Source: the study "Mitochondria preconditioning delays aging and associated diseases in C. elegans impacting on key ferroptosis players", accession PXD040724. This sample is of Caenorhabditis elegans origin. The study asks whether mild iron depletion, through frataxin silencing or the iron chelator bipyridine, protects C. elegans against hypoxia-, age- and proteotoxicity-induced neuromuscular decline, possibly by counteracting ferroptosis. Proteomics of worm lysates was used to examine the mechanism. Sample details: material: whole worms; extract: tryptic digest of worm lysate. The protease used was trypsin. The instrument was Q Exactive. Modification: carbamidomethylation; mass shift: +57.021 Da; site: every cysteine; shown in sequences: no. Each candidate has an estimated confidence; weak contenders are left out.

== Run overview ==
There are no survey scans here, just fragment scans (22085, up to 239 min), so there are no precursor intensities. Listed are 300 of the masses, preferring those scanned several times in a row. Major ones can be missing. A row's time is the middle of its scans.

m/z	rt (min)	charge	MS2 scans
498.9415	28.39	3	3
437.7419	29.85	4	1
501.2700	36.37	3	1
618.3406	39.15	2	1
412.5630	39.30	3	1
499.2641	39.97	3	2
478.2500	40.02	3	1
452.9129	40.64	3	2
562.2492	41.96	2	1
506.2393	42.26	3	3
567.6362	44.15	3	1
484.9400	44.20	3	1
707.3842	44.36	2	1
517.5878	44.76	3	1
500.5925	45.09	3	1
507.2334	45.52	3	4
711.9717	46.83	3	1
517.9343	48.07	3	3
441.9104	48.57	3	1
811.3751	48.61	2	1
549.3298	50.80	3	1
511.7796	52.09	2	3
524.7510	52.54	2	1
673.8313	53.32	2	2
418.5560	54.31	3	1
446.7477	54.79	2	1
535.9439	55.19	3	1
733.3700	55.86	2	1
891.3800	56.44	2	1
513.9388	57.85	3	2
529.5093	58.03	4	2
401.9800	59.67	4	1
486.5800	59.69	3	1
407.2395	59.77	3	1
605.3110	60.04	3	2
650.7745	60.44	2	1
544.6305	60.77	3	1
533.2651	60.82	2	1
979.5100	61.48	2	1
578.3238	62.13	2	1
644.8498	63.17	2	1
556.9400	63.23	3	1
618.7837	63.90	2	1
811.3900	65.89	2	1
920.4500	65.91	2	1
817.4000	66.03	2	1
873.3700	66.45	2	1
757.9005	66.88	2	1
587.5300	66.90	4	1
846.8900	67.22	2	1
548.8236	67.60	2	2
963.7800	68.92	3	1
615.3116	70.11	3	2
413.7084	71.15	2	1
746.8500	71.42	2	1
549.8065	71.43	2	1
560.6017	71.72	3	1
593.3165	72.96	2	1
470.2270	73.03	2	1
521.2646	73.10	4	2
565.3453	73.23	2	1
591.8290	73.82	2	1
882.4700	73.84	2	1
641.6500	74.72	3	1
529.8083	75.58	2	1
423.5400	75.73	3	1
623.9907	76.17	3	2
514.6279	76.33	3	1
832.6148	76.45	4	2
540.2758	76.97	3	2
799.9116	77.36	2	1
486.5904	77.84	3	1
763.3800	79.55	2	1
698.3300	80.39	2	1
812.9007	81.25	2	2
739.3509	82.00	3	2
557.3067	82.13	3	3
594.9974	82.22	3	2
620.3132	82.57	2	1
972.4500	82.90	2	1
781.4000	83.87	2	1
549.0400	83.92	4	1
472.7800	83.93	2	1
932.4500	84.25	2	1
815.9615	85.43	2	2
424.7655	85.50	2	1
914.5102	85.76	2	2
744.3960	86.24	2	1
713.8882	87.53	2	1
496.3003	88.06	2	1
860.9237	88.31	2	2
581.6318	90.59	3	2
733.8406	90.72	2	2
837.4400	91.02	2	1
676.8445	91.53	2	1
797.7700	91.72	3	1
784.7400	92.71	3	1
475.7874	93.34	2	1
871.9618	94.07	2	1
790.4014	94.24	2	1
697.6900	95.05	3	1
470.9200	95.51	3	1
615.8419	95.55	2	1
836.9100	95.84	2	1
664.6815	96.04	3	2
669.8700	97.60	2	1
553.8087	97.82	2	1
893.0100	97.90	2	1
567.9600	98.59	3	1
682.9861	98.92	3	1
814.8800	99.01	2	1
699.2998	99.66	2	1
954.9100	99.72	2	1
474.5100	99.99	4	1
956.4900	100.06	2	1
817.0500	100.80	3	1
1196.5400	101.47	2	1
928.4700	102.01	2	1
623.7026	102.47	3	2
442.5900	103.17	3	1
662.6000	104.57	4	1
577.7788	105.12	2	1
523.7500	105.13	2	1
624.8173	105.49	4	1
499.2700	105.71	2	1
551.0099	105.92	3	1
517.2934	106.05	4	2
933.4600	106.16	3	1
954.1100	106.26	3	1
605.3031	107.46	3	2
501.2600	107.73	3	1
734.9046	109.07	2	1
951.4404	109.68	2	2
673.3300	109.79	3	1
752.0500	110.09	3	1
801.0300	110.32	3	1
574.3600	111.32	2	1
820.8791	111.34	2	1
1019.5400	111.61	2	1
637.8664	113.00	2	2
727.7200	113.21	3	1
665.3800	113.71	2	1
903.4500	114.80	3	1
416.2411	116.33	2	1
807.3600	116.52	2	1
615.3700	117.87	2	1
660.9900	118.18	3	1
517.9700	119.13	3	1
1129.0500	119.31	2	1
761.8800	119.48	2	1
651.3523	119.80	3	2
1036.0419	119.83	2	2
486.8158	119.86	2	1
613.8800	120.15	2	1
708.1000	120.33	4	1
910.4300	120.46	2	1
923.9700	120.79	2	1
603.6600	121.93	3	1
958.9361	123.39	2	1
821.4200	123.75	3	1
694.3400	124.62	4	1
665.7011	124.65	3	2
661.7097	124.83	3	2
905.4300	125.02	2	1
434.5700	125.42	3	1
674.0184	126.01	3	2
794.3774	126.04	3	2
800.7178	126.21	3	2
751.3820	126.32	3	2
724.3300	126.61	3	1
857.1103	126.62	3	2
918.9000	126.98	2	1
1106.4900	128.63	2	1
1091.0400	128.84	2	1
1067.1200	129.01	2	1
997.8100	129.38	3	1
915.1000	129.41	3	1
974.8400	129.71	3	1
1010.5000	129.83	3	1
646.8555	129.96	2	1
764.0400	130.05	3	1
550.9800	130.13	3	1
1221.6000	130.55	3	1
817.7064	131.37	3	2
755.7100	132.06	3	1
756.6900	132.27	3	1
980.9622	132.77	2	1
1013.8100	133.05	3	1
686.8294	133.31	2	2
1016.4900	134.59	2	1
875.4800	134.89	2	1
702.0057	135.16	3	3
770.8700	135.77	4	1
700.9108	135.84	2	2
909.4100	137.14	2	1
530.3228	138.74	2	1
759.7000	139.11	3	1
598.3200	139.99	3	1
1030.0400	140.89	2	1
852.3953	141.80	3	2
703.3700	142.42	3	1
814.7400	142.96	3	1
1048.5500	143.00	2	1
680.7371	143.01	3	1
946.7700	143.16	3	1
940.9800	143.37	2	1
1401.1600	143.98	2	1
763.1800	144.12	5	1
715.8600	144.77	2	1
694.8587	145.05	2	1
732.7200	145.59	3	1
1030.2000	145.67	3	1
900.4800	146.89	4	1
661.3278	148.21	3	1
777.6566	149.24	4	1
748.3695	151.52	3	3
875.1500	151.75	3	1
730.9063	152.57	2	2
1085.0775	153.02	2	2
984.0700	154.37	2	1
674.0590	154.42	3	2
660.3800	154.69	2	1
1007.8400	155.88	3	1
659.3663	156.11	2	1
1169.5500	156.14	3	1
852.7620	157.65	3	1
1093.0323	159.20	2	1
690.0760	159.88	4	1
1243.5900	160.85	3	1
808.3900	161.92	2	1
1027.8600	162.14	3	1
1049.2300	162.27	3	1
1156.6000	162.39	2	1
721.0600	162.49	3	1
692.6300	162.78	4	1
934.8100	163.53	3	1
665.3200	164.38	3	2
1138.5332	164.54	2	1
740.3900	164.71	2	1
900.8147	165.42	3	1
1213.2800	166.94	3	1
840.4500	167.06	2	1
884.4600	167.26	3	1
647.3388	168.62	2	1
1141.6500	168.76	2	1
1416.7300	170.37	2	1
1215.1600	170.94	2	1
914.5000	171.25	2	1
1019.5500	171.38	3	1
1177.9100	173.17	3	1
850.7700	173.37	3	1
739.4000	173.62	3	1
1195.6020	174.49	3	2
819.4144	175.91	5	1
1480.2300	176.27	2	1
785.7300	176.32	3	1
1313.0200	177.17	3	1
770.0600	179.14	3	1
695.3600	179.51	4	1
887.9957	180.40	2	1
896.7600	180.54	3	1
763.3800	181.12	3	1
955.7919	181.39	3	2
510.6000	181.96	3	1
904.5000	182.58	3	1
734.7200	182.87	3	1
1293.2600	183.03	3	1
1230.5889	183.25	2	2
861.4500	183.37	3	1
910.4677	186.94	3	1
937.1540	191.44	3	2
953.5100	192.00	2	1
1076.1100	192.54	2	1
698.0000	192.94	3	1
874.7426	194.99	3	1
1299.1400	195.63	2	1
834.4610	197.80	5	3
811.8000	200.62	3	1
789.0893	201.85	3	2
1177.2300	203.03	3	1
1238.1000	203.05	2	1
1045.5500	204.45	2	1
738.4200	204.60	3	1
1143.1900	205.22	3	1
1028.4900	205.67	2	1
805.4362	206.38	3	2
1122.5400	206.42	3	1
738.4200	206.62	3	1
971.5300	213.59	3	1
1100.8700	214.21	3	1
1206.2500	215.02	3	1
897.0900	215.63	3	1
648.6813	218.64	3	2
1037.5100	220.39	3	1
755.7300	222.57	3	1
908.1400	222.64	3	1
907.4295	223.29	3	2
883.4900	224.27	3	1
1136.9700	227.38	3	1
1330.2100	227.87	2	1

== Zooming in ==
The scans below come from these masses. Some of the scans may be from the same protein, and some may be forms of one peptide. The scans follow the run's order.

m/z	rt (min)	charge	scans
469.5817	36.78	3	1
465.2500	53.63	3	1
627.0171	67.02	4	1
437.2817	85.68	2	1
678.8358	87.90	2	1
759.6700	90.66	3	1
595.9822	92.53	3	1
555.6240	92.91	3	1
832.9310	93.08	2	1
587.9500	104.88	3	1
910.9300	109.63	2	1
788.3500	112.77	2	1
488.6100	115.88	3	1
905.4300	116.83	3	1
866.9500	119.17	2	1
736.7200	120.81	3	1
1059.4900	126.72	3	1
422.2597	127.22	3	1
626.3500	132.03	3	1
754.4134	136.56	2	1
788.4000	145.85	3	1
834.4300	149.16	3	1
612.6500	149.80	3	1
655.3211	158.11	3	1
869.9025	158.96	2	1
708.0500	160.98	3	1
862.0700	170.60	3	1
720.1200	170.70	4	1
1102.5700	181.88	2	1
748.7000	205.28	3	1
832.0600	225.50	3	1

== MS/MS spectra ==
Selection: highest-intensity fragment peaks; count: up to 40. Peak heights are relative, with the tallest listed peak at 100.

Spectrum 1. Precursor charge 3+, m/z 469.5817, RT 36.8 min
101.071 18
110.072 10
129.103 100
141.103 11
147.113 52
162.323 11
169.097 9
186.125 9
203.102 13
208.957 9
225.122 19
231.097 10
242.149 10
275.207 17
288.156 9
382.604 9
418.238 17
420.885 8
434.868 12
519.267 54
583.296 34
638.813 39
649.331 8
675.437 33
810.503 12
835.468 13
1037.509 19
Peaks accounted for: 101.071 is immonium Q; 129.103 is y1-H2O; 147.113 is y1; 225.122 is b2-NH3; 242.149 is b2; 275.207 is y2; 288.156 is internal-SSL; 418.238 is y7(2+); 519.267 is y9(2+); 583.296 is y11(2+); 638.813 is y12-NH3(2+); 675.437 is y6; 835.468 is y7
Candidate: LQGASDCSSLLKK 99%
From: Probable arginine kinase ZC434.8 (ZC434.8, Q27535)

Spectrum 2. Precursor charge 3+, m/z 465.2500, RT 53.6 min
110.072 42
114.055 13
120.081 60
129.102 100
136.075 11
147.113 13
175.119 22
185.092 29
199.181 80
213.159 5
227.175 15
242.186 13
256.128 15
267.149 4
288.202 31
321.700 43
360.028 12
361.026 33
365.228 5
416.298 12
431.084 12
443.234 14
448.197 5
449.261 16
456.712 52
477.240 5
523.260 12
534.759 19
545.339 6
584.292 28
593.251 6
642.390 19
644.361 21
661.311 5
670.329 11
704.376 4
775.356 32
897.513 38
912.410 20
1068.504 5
Peaks accounted for: 110.072 is immonium H; 175.119 is y1; 199.181 is a2; 227.175 is b2; 288.202 is y2; 448.197 is y7-NH3(2+); 456.712 is y7(2+); 534.759 is y9(2+); 584.292 is y10(2+); 661.311 is y5; 775.356 is y6; 912.410 is y7; 1068.504 is y9
Candidate: LIVGVHNDEEIR 99%
From: ethanolamine-phosphate cytidylyltransferase (pcyt-2.1, X5LPX5)

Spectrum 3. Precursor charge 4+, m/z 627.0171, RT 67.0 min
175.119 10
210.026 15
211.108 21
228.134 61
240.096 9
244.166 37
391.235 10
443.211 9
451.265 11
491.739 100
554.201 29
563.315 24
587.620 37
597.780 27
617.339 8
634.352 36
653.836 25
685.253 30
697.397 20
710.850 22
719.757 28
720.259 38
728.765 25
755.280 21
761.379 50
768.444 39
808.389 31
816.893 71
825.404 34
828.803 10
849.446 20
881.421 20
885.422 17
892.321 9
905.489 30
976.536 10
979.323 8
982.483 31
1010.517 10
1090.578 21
Peaks accounted for: 244.166 is y2; 391.235 is y3; 554.201 is b9(2+); 563.315 is y5; 617.339 is y6-NH3; 634.352 is y6; 685.253 is b11(2+); 719.757 is b12-H2O(2+); 720.259 is b12-NH3(2+); 728.765 is b12(2+); 755.280 is b13-H2O(2+); 828.803 is b14(2+); 849.446 is y9; 892.321 is b16-NH3(2+); 979.323 is b8
Candidate: SEDHHDEEQFDSAESGAAATFPK 90%
From: Eukaryotic translation initiation factor 5A-1 (iff-1, P34563)
Likely also present: VQQTDSQNAHAVFYLR, charge 3, m/z 626.32; its peaks: 175.119 is y1; 228.134 is b2; 451.265 is y3; 697.397 is y5; 976.536 is y8; 1090.578 is y9

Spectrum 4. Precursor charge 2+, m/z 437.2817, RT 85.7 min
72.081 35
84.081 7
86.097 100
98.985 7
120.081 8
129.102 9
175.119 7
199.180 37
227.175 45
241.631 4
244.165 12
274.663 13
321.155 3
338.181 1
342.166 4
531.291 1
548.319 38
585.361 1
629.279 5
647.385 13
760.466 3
Peaks accounted for: 72.081 is immonium V; 86.097 is immonium L/I; 175.119 is y1; 199.180 is a2; 227.175 is b2; 274.663 is y4(2+); 321.155 is y2-NH3; 338.181 is y2; 531.291 is y4-NH3; 548.319 is y4; 647.385 is y5; 760.466 is y6
Candidate: ILVPIYR 99%
From: K Homology domain-containing protein (CELE_E02D9.1, Q8MXD9)

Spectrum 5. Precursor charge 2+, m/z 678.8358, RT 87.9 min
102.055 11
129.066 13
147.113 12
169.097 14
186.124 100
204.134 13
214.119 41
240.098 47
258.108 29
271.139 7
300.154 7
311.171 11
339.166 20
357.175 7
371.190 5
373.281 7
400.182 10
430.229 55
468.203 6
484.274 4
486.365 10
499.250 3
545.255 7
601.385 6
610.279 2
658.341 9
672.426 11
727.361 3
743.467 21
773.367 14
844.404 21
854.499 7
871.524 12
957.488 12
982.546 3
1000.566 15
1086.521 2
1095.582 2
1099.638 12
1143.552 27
Peaks accounted for: 102.055 is immonium E; 147.113 is y1; 186.124 is a2; 204.134 is y2; 214.119 is b2; 271.139 is b3; 300.154 is internal-GEL; 371.190 is internal-GELA; 400.182 is b4; 430.229 is y4; 545.255 is y5; 658.341 is y6; 773.367 is y7; 844.404 is y8; 957.488 is y9; 1086.521 is y10; 1143.552 is y11
Candidate: NVGELADLDPEGK 99%
From: Probable arginine kinase ZC434.8 (ZC434.8, Q27535)

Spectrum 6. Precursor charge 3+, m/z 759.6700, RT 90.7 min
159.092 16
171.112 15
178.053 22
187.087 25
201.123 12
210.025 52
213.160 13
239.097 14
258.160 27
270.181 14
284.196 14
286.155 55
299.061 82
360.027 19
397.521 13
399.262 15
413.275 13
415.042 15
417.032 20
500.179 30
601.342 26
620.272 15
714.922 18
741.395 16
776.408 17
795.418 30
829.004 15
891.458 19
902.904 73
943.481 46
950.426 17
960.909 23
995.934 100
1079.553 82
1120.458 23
Peaks accounted for: 159.092 is immonium W; 258.160 is a2; 286.155 is b2; 601.342 is y5; 795.418 is y7; 902.904 is y15(2+); 995.934 is y17(2+); 1079.553 is y9
Candidate: VWADGCYDMVHFGHANQLR via the M+1 peak 90%
From: ethanolamine-phosphate cytidylyltransferase (pcyt-2.1, X5LPX5)

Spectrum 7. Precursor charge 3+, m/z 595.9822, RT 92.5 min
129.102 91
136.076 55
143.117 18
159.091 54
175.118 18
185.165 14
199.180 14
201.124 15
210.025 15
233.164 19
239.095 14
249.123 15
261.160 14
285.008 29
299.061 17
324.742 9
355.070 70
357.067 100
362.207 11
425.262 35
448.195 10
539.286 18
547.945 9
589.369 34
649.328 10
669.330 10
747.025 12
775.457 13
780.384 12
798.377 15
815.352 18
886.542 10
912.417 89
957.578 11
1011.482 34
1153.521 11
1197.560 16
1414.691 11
Peaks accounted for: 159.091 is immonium W; 175.118 is y1; 362.207 is internal-TFL; 425.262 is y3; 448.195 is y7-NH3(2+); 589.369 is b5; 669.330 is y5; 798.377 is y6; 912.417 is y7; 1011.482 is y8; 1197.560 is y9
Candidate: KTFLVWVNEEDHLR 99%
From: Probable arginine kinase ZC434.8 (ZC434.8, Q27535)

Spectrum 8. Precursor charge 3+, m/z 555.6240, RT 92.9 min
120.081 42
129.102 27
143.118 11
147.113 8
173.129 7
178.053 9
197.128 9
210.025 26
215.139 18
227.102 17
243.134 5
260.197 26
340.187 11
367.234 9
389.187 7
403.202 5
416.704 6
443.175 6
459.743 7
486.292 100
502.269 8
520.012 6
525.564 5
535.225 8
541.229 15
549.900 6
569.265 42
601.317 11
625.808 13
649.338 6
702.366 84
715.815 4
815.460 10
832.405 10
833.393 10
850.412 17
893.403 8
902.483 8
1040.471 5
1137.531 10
Peaks accounted for: 120.081 is immonium F; 129.102 is y1-H2O; 147.113 is y1; 197.128 is internal-IT-H2O; 215.139 is internal-IT; 227.102 is internal-PE; 243.134 is internal-EI; 260.197 is y2; 340.187 is internal-PEL; 389.187 is b3; 416.704 is b7-H2O(2+); 443.175 is internal-TDPE; 486.292 is y4; 502.269 is b4; 601.317 is y5; 649.338 is b5; 702.366 is y6; 832.405 is b7-H2O; 833.393 is b7-NH3; 850.412 is b7; 902.483 is y8
Candidate: MKEIFNSITDPELK 99%
From: Probable arginine kinase ZC434.8 (ZC434.8, Q27535)

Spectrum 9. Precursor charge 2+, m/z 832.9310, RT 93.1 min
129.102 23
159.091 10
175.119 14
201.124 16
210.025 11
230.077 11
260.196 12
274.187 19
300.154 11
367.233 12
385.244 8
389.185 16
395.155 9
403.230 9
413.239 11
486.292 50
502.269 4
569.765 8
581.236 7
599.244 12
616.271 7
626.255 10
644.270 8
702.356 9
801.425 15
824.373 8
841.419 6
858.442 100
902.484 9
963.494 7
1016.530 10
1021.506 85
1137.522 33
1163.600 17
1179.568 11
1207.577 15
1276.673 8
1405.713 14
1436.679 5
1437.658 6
The same neutral mass as scan 8, in a different charge state and at about the same time. The peaks in common include that scan's b3, b4, y2, y4, y6 and y8.
Peaks accounted for: 129.102 is y1-H2O; 260.196 is y2; 389.185 is b3; 486.292 is y4; 502.269 is b4; 702.356 is y6; 902.484 is y8; 963.494 is b8; 1016.530 is y9; 1163.600 is y10; 1179.568 is b10; 1276.673 is y11; 1405.713 is y12
Candidate: MKEIFNSITDPELK 99%
From: Probable arginine kinase ZC434.8 (ZC434.8, Q27535)
Likely also present: EVDNWYGGNNLEVR, charge 2, m/z 832.89; its peaks: 175.119 is y1; 274.187 is y2; 403.230 is y3; 644.270 is b5; 801.425 is y7; 858.442 is y8; 1021.506 is y9; 1207.577 is y10

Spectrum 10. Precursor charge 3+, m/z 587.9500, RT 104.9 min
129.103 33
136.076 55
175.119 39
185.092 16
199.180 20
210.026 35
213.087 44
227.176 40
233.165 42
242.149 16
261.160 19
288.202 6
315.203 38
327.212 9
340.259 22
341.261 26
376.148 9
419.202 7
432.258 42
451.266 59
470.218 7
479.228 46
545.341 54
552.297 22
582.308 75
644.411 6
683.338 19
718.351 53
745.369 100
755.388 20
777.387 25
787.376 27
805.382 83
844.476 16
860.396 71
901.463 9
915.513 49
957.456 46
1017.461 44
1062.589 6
Peaks accounted for: 136.076 is immonium Y; 175.119 is y1; 185.092 is internal-SP; 213.087 is internal-PD; 288.202 is y2; 327.212 is b3; 376.148 is internal-PDY; 419.202 is internal-RFD; 451.266 is y3; 470.218 is y7-H2O(2+); 479.228 is y7(2+); 582.308 is y4; 718.351 is b6; 745.369 is y5; 777.387 is a7; 787.376 is b7-H2O; 805.382 is b7; 860.396 is y6; 957.456 is y7; 1017.461 is b9
Candidate: GLRFDESPDYMYLR 99%
From: Casein kinase I isoform alpha (kin-19, P42168)

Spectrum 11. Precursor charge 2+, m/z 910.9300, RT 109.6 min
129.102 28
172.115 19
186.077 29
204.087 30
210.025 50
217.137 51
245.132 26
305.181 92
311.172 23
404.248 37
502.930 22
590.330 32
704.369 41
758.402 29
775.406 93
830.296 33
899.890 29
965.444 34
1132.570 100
Peaks accounted for: 129.102 is y1-H2O; 217.137 is a2; 245.132 is b2; 305.181 is y3; 404.248 is y4; 590.330 is y5; 704.369 is y6; 775.406 is y7; 1132.570 is y10
Candidate: MLSNNEEDIANWVGTK 90%
From: Papain family cysteine protease (CELE_R09F10.1, Q23030)

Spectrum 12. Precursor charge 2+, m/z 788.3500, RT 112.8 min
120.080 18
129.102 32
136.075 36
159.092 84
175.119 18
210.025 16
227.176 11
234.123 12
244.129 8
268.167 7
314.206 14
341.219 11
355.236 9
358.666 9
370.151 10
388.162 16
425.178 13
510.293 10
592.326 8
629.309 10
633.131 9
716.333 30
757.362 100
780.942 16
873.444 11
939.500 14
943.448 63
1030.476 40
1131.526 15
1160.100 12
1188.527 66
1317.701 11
Peaks accounted for: 120.080 is immonium F; 136.075 is immonium Y; 159.092 is immonium W; 175.119 is y1; 370.151 is b3-H2O; 388.162 is b3; 629.309 is y5; 757.362 is y7; 943.448 is y8; 1030.476 is y9; 1131.526 is y10; 1188.527 is y11
Candidate: NSWGTSWGASGYFR 99%
From: Papain family cysteine protease (CELE_R09F10.1, Q23030)

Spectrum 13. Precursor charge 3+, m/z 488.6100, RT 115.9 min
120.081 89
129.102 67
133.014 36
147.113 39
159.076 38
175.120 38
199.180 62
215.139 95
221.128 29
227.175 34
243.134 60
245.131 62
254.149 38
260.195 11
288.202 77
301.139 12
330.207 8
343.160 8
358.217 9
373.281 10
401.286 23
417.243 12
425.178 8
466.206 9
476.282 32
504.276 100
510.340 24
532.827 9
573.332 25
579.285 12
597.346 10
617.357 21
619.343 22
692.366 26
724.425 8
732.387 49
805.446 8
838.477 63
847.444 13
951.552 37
Peaks accounted for: 120.081 is immonium F; 175.120 is y1; 221.128 is a2; 288.202 is y2; 417.243 is y3; 504.276 is y4; 617.357 is y5; 619.343 is b5; 732.387 is y6; 847.444 is b7
Candidate: TFKELIDISELR 99%
From: N-terminal acetyltransferase B complex subunit NAA25 homolog (cra-1, Q21986)

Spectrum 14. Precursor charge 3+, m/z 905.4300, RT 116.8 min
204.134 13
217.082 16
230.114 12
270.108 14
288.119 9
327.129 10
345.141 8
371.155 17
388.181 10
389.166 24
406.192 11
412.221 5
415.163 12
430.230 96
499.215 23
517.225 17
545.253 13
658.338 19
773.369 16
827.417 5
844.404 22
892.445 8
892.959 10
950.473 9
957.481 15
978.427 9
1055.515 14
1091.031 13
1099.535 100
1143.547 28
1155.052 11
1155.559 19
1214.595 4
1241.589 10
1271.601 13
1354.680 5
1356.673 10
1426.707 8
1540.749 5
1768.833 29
Against scan 5, the neutral mass is about 1357.61 Da heavier. Shared peaks include that scan's y2, y4, y5, y6, y7, y8, y9 and y11.
Peaks accounted for: 204.134 is y2; 217.082 is internal-TD; 230.114 is internal-TQ; 270.108 is b3-H2O; 288.119 is b3; 327.129 is internal-DTQ-H2O; 345.141 is internal-DTQ; 371.155 is b4-H2O; 389.166 is b4; 412.221 is y4-H2O; 415.163 is internal-PAMD; 430.230 is y4; 499.215 is b5-H2O; 517.225 is b5; 545.253 is y5; 658.338 is y6; 773.369 is y7; 844.404 is y8; 957.481 is y9; 1091.031 is y21-NH3(2+); 1099.535 is y21(2+); 1143.547 is y11; 1155.052 is y22-NH3(2+); 1155.559 is y22-NH3(2+) iso1; 1271.601 is y24(2+); 1356.673 is y13
Candidate: ATDTQPAMDLGEKNVGELADLDPEGK 99%
From: Probable arginine kinase ZC434.8 (ZC434.8, Q27535)

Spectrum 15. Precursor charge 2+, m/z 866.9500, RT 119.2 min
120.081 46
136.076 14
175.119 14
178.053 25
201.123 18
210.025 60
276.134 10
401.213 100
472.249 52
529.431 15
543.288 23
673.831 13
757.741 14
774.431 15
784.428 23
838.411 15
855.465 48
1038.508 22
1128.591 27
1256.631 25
Peaks accounted for: 120.081 is immonium F; 175.119 is y1; 201.123 is b2; 276.134 is internal-FQ; 401.213 is y3; 472.249 is y4; 543.288 is y5; 784.428 is y7; 855.465 is y8; 1256.631 is y11
Candidate: SLFQQCIAQIAAPER via the M+1 peak 98%
From: N-terminal acetyltransferase B complex subunit NAA25 homolog (cra-1, Q21986)

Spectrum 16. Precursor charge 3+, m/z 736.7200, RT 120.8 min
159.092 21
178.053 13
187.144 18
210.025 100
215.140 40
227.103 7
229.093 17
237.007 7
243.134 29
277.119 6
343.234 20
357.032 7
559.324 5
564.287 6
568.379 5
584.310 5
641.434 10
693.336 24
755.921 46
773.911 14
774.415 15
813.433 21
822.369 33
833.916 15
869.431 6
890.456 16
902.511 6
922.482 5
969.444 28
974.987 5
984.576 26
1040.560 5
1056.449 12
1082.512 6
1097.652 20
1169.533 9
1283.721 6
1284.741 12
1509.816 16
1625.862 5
Peaks accounted for: 159.092 is immonium W; 215.140 is a2; 243.134 is b2; 343.234 is y3; 584.310 is b5; 641.434 is y6; 974.987 is y17-NH3(2+); 984.576 is y9; 1097.652 is y10; 1283.721 is y11; 1509.816 is y13
Candidate: LENNIDPEWLEVDVAKPVK 90%
From: K Homology domain-containing protein (CELE_E02D9.1, Q8MXD9)

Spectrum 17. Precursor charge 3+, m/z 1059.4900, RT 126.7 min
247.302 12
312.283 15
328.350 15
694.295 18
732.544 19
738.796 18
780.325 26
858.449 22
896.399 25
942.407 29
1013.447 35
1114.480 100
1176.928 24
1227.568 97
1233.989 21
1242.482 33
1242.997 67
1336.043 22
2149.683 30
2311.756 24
Peaks accounted for: 780.325 is b15(2+); 942.407 is y8; 1013.447 is y9; 1114.480 is y10; 1227.568 is y11
Candidate: STSSFSNQKYEGAGDYLIITADFSSETEK via the M+1 peak 55%
From: DUF4440 domain-containing protein (CELE_Y105C5B.5, Q9U315), if the peptide is right

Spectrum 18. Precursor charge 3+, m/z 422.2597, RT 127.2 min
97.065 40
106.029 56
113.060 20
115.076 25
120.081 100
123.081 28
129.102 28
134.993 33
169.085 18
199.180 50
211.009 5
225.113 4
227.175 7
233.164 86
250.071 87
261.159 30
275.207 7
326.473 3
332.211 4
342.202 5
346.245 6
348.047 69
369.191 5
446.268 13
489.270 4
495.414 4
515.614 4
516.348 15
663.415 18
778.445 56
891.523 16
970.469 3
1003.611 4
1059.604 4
Peaks accounted for: 120.081 is immonium F; 129.102 is y1-H2O; 199.180 is internal-LI-CO; 227.175 is internal-LI; 233.164 is a2; 261.159 is b2; 275.207 is y2; 332.211 is y6(2+); 342.202 is internal-LID; 346.245 is y3; 446.268 is y8(2+); 489.270 is internal-FLID; 516.348 is y5; 663.415 is y6; 778.445 is y7; 891.523 is y8
Candidate: LFLIDFGLAKK 99%
From: Casein kinase I isoform alpha (kin-19, P42168)

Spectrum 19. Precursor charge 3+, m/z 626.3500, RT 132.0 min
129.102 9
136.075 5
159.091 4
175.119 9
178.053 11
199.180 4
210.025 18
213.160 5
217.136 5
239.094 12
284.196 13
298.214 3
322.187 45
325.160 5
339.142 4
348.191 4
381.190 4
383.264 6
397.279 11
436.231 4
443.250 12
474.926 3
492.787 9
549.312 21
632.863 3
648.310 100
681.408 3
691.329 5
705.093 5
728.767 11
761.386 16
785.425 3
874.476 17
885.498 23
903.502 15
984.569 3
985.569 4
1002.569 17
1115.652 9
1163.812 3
Peaks accounted for: 175.119 is y1; 213.160 is internal-VL; 322.187 is b3; 436.231 is b4; 443.250 is b9-H2O(2+); 492.787 is b10-H2O(2+); 549.312 is b5; 648.310 is y6; 761.386 is y7; 874.476 is y8; 885.498 is b9-H2O; 903.502 is b9; 984.569 is b10-H2O; 985.569 is b10-H2O iso1; 1002.569 is b10; 1115.652 is b11
Candidate: LHANLPLGSVLLPGGDFR via the M+1 peak 90%
From: Exosome complex component RRP4 homolog (exos-2, Q95XD0)

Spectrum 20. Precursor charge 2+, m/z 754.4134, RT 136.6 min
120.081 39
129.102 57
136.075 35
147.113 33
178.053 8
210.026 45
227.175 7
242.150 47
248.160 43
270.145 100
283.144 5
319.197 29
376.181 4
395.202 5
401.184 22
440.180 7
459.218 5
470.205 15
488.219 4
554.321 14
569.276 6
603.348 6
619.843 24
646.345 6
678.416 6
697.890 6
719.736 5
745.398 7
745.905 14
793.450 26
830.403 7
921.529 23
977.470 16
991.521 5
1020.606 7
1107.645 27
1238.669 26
Peaks accounted for: 120.081 is immonium F; 129.102 is y1-H2O; 147.113 is y1; 242.150 is a3; 248.160 is y2; 270.145 is b3; 319.197 is y3; 401.184 is b4; 470.205 is b5-H2O; 488.219 is b5; 554.321 is y10(2+); 569.276 is b6-H2O; 619.843 is y11(2+); 678.416 is y6; 697.890 is y13(2+); 745.398 is p-H2O(2+); 745.905 is p-NH3(2+); 793.450 is y7; 830.403 is b8; 921.529 is y8; 977.470 is b9; 1020.606 is y9; 1107.645 is y10; 1238.669 is y11
Candidate: [Acetyl]-AGVMSVKDFIVATK 99%
From: Casein kinase I isoform alpha (kin-19, P42168)

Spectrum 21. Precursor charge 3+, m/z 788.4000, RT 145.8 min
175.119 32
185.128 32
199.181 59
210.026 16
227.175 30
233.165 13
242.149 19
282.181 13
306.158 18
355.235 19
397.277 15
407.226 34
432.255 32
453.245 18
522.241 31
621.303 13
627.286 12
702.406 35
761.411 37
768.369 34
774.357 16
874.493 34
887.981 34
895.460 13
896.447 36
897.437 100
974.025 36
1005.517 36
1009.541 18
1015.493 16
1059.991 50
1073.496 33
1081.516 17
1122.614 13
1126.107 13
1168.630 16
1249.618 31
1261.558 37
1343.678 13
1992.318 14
Peaks accounted for: 175.119 is y1; 199.181 is a2; 227.175 is b2; 355.235 is b3; 627.286 is y5; 774.357 is y6; 897.437 is y15(2+); 1015.493 is y8; 1059.991 is y18-NH3(2+); 1343.678 is y11
Candidate: IIQVDPSEHNLTQLFMAYSR via the M+1 peak 90%
From: N-terminal acetyltransferase B complex subunit NAA25 homolog (cra-1, Q21986)

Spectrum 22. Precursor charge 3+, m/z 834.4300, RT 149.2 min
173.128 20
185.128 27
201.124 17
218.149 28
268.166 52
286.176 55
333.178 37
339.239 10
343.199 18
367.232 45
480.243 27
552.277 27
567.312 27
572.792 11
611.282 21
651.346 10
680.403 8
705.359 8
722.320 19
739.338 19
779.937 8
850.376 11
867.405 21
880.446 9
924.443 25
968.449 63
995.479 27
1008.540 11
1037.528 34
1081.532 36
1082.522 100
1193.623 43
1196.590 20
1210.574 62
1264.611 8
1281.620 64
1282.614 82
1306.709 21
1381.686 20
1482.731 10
Peaks accounted for: 552.277 is y4; 651.346 is y5; 880.446 is y7; 924.443 is b8; 995.479 is y8; 1037.528 is b9; 1082.522 is y9; 1193.623 is b11; 1306.709 is b12
Candidate: AKEFGDYLIVGILSDQTVNQYK 90%
From: ethanolamine-phosphate cytidylyltransferase (pcyt-2.1, X5LPX5)

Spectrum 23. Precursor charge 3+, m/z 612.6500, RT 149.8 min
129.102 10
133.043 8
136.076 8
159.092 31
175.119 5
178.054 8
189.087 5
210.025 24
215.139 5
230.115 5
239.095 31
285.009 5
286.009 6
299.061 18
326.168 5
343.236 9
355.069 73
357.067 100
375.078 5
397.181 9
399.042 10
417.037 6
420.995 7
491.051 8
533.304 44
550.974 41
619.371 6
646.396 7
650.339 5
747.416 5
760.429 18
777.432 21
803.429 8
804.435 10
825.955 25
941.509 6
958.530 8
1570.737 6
Peaks accounted for: 133.043 is immonium C(cam); 159.092 is immonium W; 175.119 is y1; 533.304 is y5; 760.429 is y7; 941.509 is y9-NH3; 958.530 is y9
Candidate: LGWLTFCPTNLGTTVR 90%
From: Probable arginine kinase ZC434.8 (ZC434.8, Q27535)

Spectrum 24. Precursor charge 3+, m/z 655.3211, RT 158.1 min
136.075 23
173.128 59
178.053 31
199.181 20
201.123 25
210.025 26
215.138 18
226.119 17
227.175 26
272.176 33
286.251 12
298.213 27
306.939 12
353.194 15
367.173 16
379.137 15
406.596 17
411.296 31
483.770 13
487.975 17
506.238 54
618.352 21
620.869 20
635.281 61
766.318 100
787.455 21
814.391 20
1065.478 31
Peaks accounted for: 173.128 is a2; 201.123 is b2; 226.119 is internal-PQ; 506.238 is y4; 635.281 is y5; 766.318 is y6; 1065.478 is y9
Candidate: TVPQSSSVIDALMEMEAR 90%
From: Nuclear hormone receptor family member nhr-49 (nhr-49, O45666)

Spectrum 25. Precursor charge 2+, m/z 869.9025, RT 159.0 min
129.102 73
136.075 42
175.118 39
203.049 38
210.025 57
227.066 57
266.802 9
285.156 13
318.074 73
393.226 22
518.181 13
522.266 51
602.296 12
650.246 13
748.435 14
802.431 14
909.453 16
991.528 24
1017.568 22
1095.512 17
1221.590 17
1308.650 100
Peaks accounted for: 175.118 is y1; 203.049 is b1; 318.074 is b2; 393.226 is y3; 518.181 is b4; 522.266 is y4; 602.296 is y10-H2O(2+); 748.435 is y6; 991.528 is y8; 1221.590 is y10; 1308.650 is y11
Candidate: [Acetyl]-CDISTEDQLLEFAR 99%
From: Geranylgeranyl transferase type-1 subunit beta (CELE_Y48E1B.3, O18197)

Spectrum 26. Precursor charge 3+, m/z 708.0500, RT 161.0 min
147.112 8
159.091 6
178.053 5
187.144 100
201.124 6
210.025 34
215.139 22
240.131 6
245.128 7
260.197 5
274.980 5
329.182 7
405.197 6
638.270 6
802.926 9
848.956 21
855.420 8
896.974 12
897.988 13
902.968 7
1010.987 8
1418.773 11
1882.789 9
Peaks accounted for: 147.112 is y1; 187.144 is y3(2+); 201.124 is internal-LS; 215.139 is b2; 245.128 is internal-PF; 260.197 is y2; 329.182 is b3
Candidate: TINPFMDLSMEDKIILLK via the M+1 peak 90%
From: Nuclear hormone receptor family member nhr-49 (nhr-49, O45666)

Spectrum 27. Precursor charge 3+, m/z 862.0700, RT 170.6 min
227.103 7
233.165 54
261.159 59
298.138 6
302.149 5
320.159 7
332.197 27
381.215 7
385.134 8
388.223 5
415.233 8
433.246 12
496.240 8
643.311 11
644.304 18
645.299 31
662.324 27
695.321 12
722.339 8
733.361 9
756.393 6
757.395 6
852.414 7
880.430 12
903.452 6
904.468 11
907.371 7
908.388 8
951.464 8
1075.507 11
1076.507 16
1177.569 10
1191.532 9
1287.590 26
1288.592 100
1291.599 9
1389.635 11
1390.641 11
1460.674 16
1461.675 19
Peaks accounted for: no ion series assigned
Candidate: no confident match

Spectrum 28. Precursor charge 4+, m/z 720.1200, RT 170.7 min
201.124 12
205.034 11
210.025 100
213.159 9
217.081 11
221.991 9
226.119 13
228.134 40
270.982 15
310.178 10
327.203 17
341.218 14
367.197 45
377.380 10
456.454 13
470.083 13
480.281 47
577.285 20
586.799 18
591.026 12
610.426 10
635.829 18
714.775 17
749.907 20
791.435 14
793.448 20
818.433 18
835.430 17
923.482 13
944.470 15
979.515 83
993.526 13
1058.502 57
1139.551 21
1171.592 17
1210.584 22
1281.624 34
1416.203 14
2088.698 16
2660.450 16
Peaks accounted for: 213.159 is internal-VL; 228.134 is internal-VQ; 310.178 is y2; 327.203 is internal-VQV; 341.218 is internal-LVQ; 367.197 is y3; 480.281 is y4; 577.285 is b11-H2O(2+); 635.829 is b12(2+); 793.448 is y7; 979.515 is y9; 1058.502 is b10; 1139.551 is y10; 1171.592 is b11; 1210.584 is y11; 1281.624 is y12
Candidate: EALEKDEGSVLVQVVAACGEEAILGYK 90%
From: Eukaryotic translation initiation factor 5A-1 (iff-1, P34563)

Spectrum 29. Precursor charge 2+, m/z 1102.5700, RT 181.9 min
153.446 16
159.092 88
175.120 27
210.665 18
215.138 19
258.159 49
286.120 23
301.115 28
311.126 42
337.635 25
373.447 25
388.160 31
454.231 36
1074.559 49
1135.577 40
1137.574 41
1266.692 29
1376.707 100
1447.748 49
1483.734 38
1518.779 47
Peaks accounted for: no ion series assigned
Candidate: unassigned

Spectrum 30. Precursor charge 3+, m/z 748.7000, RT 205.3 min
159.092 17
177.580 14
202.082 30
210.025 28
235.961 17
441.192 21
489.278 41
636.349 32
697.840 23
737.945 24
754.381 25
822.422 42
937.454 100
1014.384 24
Peaks accounted for: 159.092 is immonium W; 202.082 is b2; 489.278 is y4; 636.349 is y5; 754.381 is b7; 822.422 is y6; 937.454 is y7
Candidate: SNLPENVPDEVIDWFLNSR 90%
From: Sister chromatid cohesion protein DCC1 (dscc-1, O44992)

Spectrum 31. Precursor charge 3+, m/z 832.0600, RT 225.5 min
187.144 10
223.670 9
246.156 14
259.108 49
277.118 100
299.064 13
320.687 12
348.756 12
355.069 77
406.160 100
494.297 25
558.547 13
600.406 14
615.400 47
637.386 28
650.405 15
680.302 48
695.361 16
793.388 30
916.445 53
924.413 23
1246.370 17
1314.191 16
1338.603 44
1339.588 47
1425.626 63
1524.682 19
Peaks accounted for: 246.156 is y2; 259.108 is b2-H2O; 277.118 is b2; 406.160 is b3; 494.297 is internal-PPLVS; 680.302 is y6; 793.388 is y7; 916.445 is y16(2+); 1338.603 is y11; 1425.626 is y12; 1524.682 is y13
Candidate: [Acetyl]-SFEVTGPPLVSPWMMLSMSEAR 90%
From: Exosome complex component RRP4 homolog (exos-2, Q95XD0)

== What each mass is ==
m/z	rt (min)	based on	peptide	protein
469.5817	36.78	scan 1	LQGASDCSSLLKK	ZC434.8
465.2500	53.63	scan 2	LIVGVHNDEEIR	pcyt-2.1
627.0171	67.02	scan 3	SEDHHDEEQFDSAESGAAATFPK	iff-1
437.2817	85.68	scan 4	ILVPIYR	K Homology domain-containing protein (Q8MXD9)
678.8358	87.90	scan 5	NVGELADLDPEGK	ZC434.8
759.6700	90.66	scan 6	VWADGCYDMVHFGHANQLR via the M+1 peak	pcyt-2.1
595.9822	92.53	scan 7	KTFLVWVNEEDHLR	ZC434.8
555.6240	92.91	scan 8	MKEIFNSITDPELK	ZC434.8
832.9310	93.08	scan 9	MKEIFNSITDPELK	ZC434.8
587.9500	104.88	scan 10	GLRFDESPDYMYLR	kin-19
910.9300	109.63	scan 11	MLSNNEEDIANWVGTK	Papain family cysteine protease (Q23030)
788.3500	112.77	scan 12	NSWGTSWGASGYFR	Papain family cysteine protease (Q23030)
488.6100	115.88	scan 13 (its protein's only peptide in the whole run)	TFKELIDISELR	cra-1 (rests on one peptide)
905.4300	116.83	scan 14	ATDTQPAMDLGEKNVGELADLDPEGK	ZC434.8
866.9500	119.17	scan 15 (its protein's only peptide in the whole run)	SLFQQCIAQIAAPER via the M+1 peak	cra-1 (rests on one peptide)
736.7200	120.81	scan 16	LENNIDPEWLEVDVAKPVK	K Homology domain-containing protein (Q8MXD9)
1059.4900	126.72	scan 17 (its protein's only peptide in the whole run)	STSSFSNQKYEGAGDYLIITADFSSETEK via the M+1 peak (uncertain)	DUF4440 domain-containing protein (Q9U315), if the peptide is right (rests on one peptide)
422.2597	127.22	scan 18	LFLIDFGLAKK	kin-19
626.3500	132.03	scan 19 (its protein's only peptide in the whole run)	LHANLPLGSVLLPGGDFR via the M+1 peak	exos-2 (rests on one peptide)
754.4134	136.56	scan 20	[Acetyl]-AGVMSVKDFIVATK	kin-19
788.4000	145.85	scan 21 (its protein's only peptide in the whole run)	IIQVDPSEHNLTQLFMAYSR via the M+1 peak	cra-1 (rests on one peptide)
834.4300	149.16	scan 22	AKEFGDYLIVGILSDQTVNQYK	pcyt-2.1
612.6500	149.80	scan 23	LGWLTFCPTNLGTTVR	ZC434.8
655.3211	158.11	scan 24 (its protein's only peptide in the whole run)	TVPQSSSVIDALMEMEAR	nhr-49 (rests on one peptide)
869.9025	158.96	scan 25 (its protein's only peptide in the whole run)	[Acetyl]-CDISTEDQLLEFAR	Geranylgeranyl transferase type-1 subunit beta (O18197) (rests on one peptide)
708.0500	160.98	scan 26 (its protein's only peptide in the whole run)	TINPFMDLSMEDKIILLK via the M+1 peak	nhr-49 (rests on one peptide)
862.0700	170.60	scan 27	unknown	-
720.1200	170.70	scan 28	EALEKDEGSVLVQVVAACGEEAILGYK	iff-1
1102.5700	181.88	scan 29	unknown	-
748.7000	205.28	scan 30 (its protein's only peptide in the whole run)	SNLPENVPDEVIDWFLNSR	dscc-1 (rests on one peptide)
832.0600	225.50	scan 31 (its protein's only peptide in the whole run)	[Acetyl]-SFEVTGPPLVSPWMMLSMSEAR	exos-2 (rests on one peptide)

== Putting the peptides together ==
- Scans 1, 5, 7, 8, 9, 14 and 23: 6 peptides of Probable arginine kinase ZC434.8 (ZC434.8, Q27535). These scans cover residues 18-30, 96-121, 155-168, 220-233 and 269-284 of its 360 residues.
- Scans 2, 6 and 22: 3 peptides of ethanolamine-phosphate cytidylyltransferase (pcyt-2.1, X5LPX5). These scans cover residues 15-33, 42-53 and 247-268 of its 391 residues.
- Scans 3 and 28: 2 peptides of Eukaryotic translation initiation factor 5A-1 (iff-1, P34563). These scans cover residues 2-24 and 130-156 of its 161 residues.
- Scans 4 and 16: 2 peptides of K Homology domain-containing protein (CELE_E02D9.1, Q8MXD9). These scans cover residues 110-128 and 133-139 of its 315 residues.
- Scans 10, 18 and 20: 3 peptides of Casein kinase I isoform alpha (kin-19, P42168). These scans cover residues 2-15, 152-162 and 264-277 of its 341 residues.
- Scans 11 and 12: 2 peptides of Papain family cysteine protease (CELE_R09F10.1, Q23030). These scans cover residues 279-294 and 350-363 of its 383 residues.
- Scans 13, 15 and 21: 3 peptides of N-terminal acetyltransferase B complex subunit NAA25 homolog (cra-1, Q21986). These scans cover residues 104-123, 432-446 and 667-678 of its 958 residues.
- Scans 19 and 31: 2 peptides of Exosome complex component RRP4 homolog (exos-2, Q95XD0). These scans cover residues 2-23 and 110-127 of its 303 residues.
- Scans 24 and 26: 2 peptides of Nuclear hormone receptor family member nhr-49 (nhr-49, O45666). These scans cover residues 154-171 and 241-258 of its 501 residues.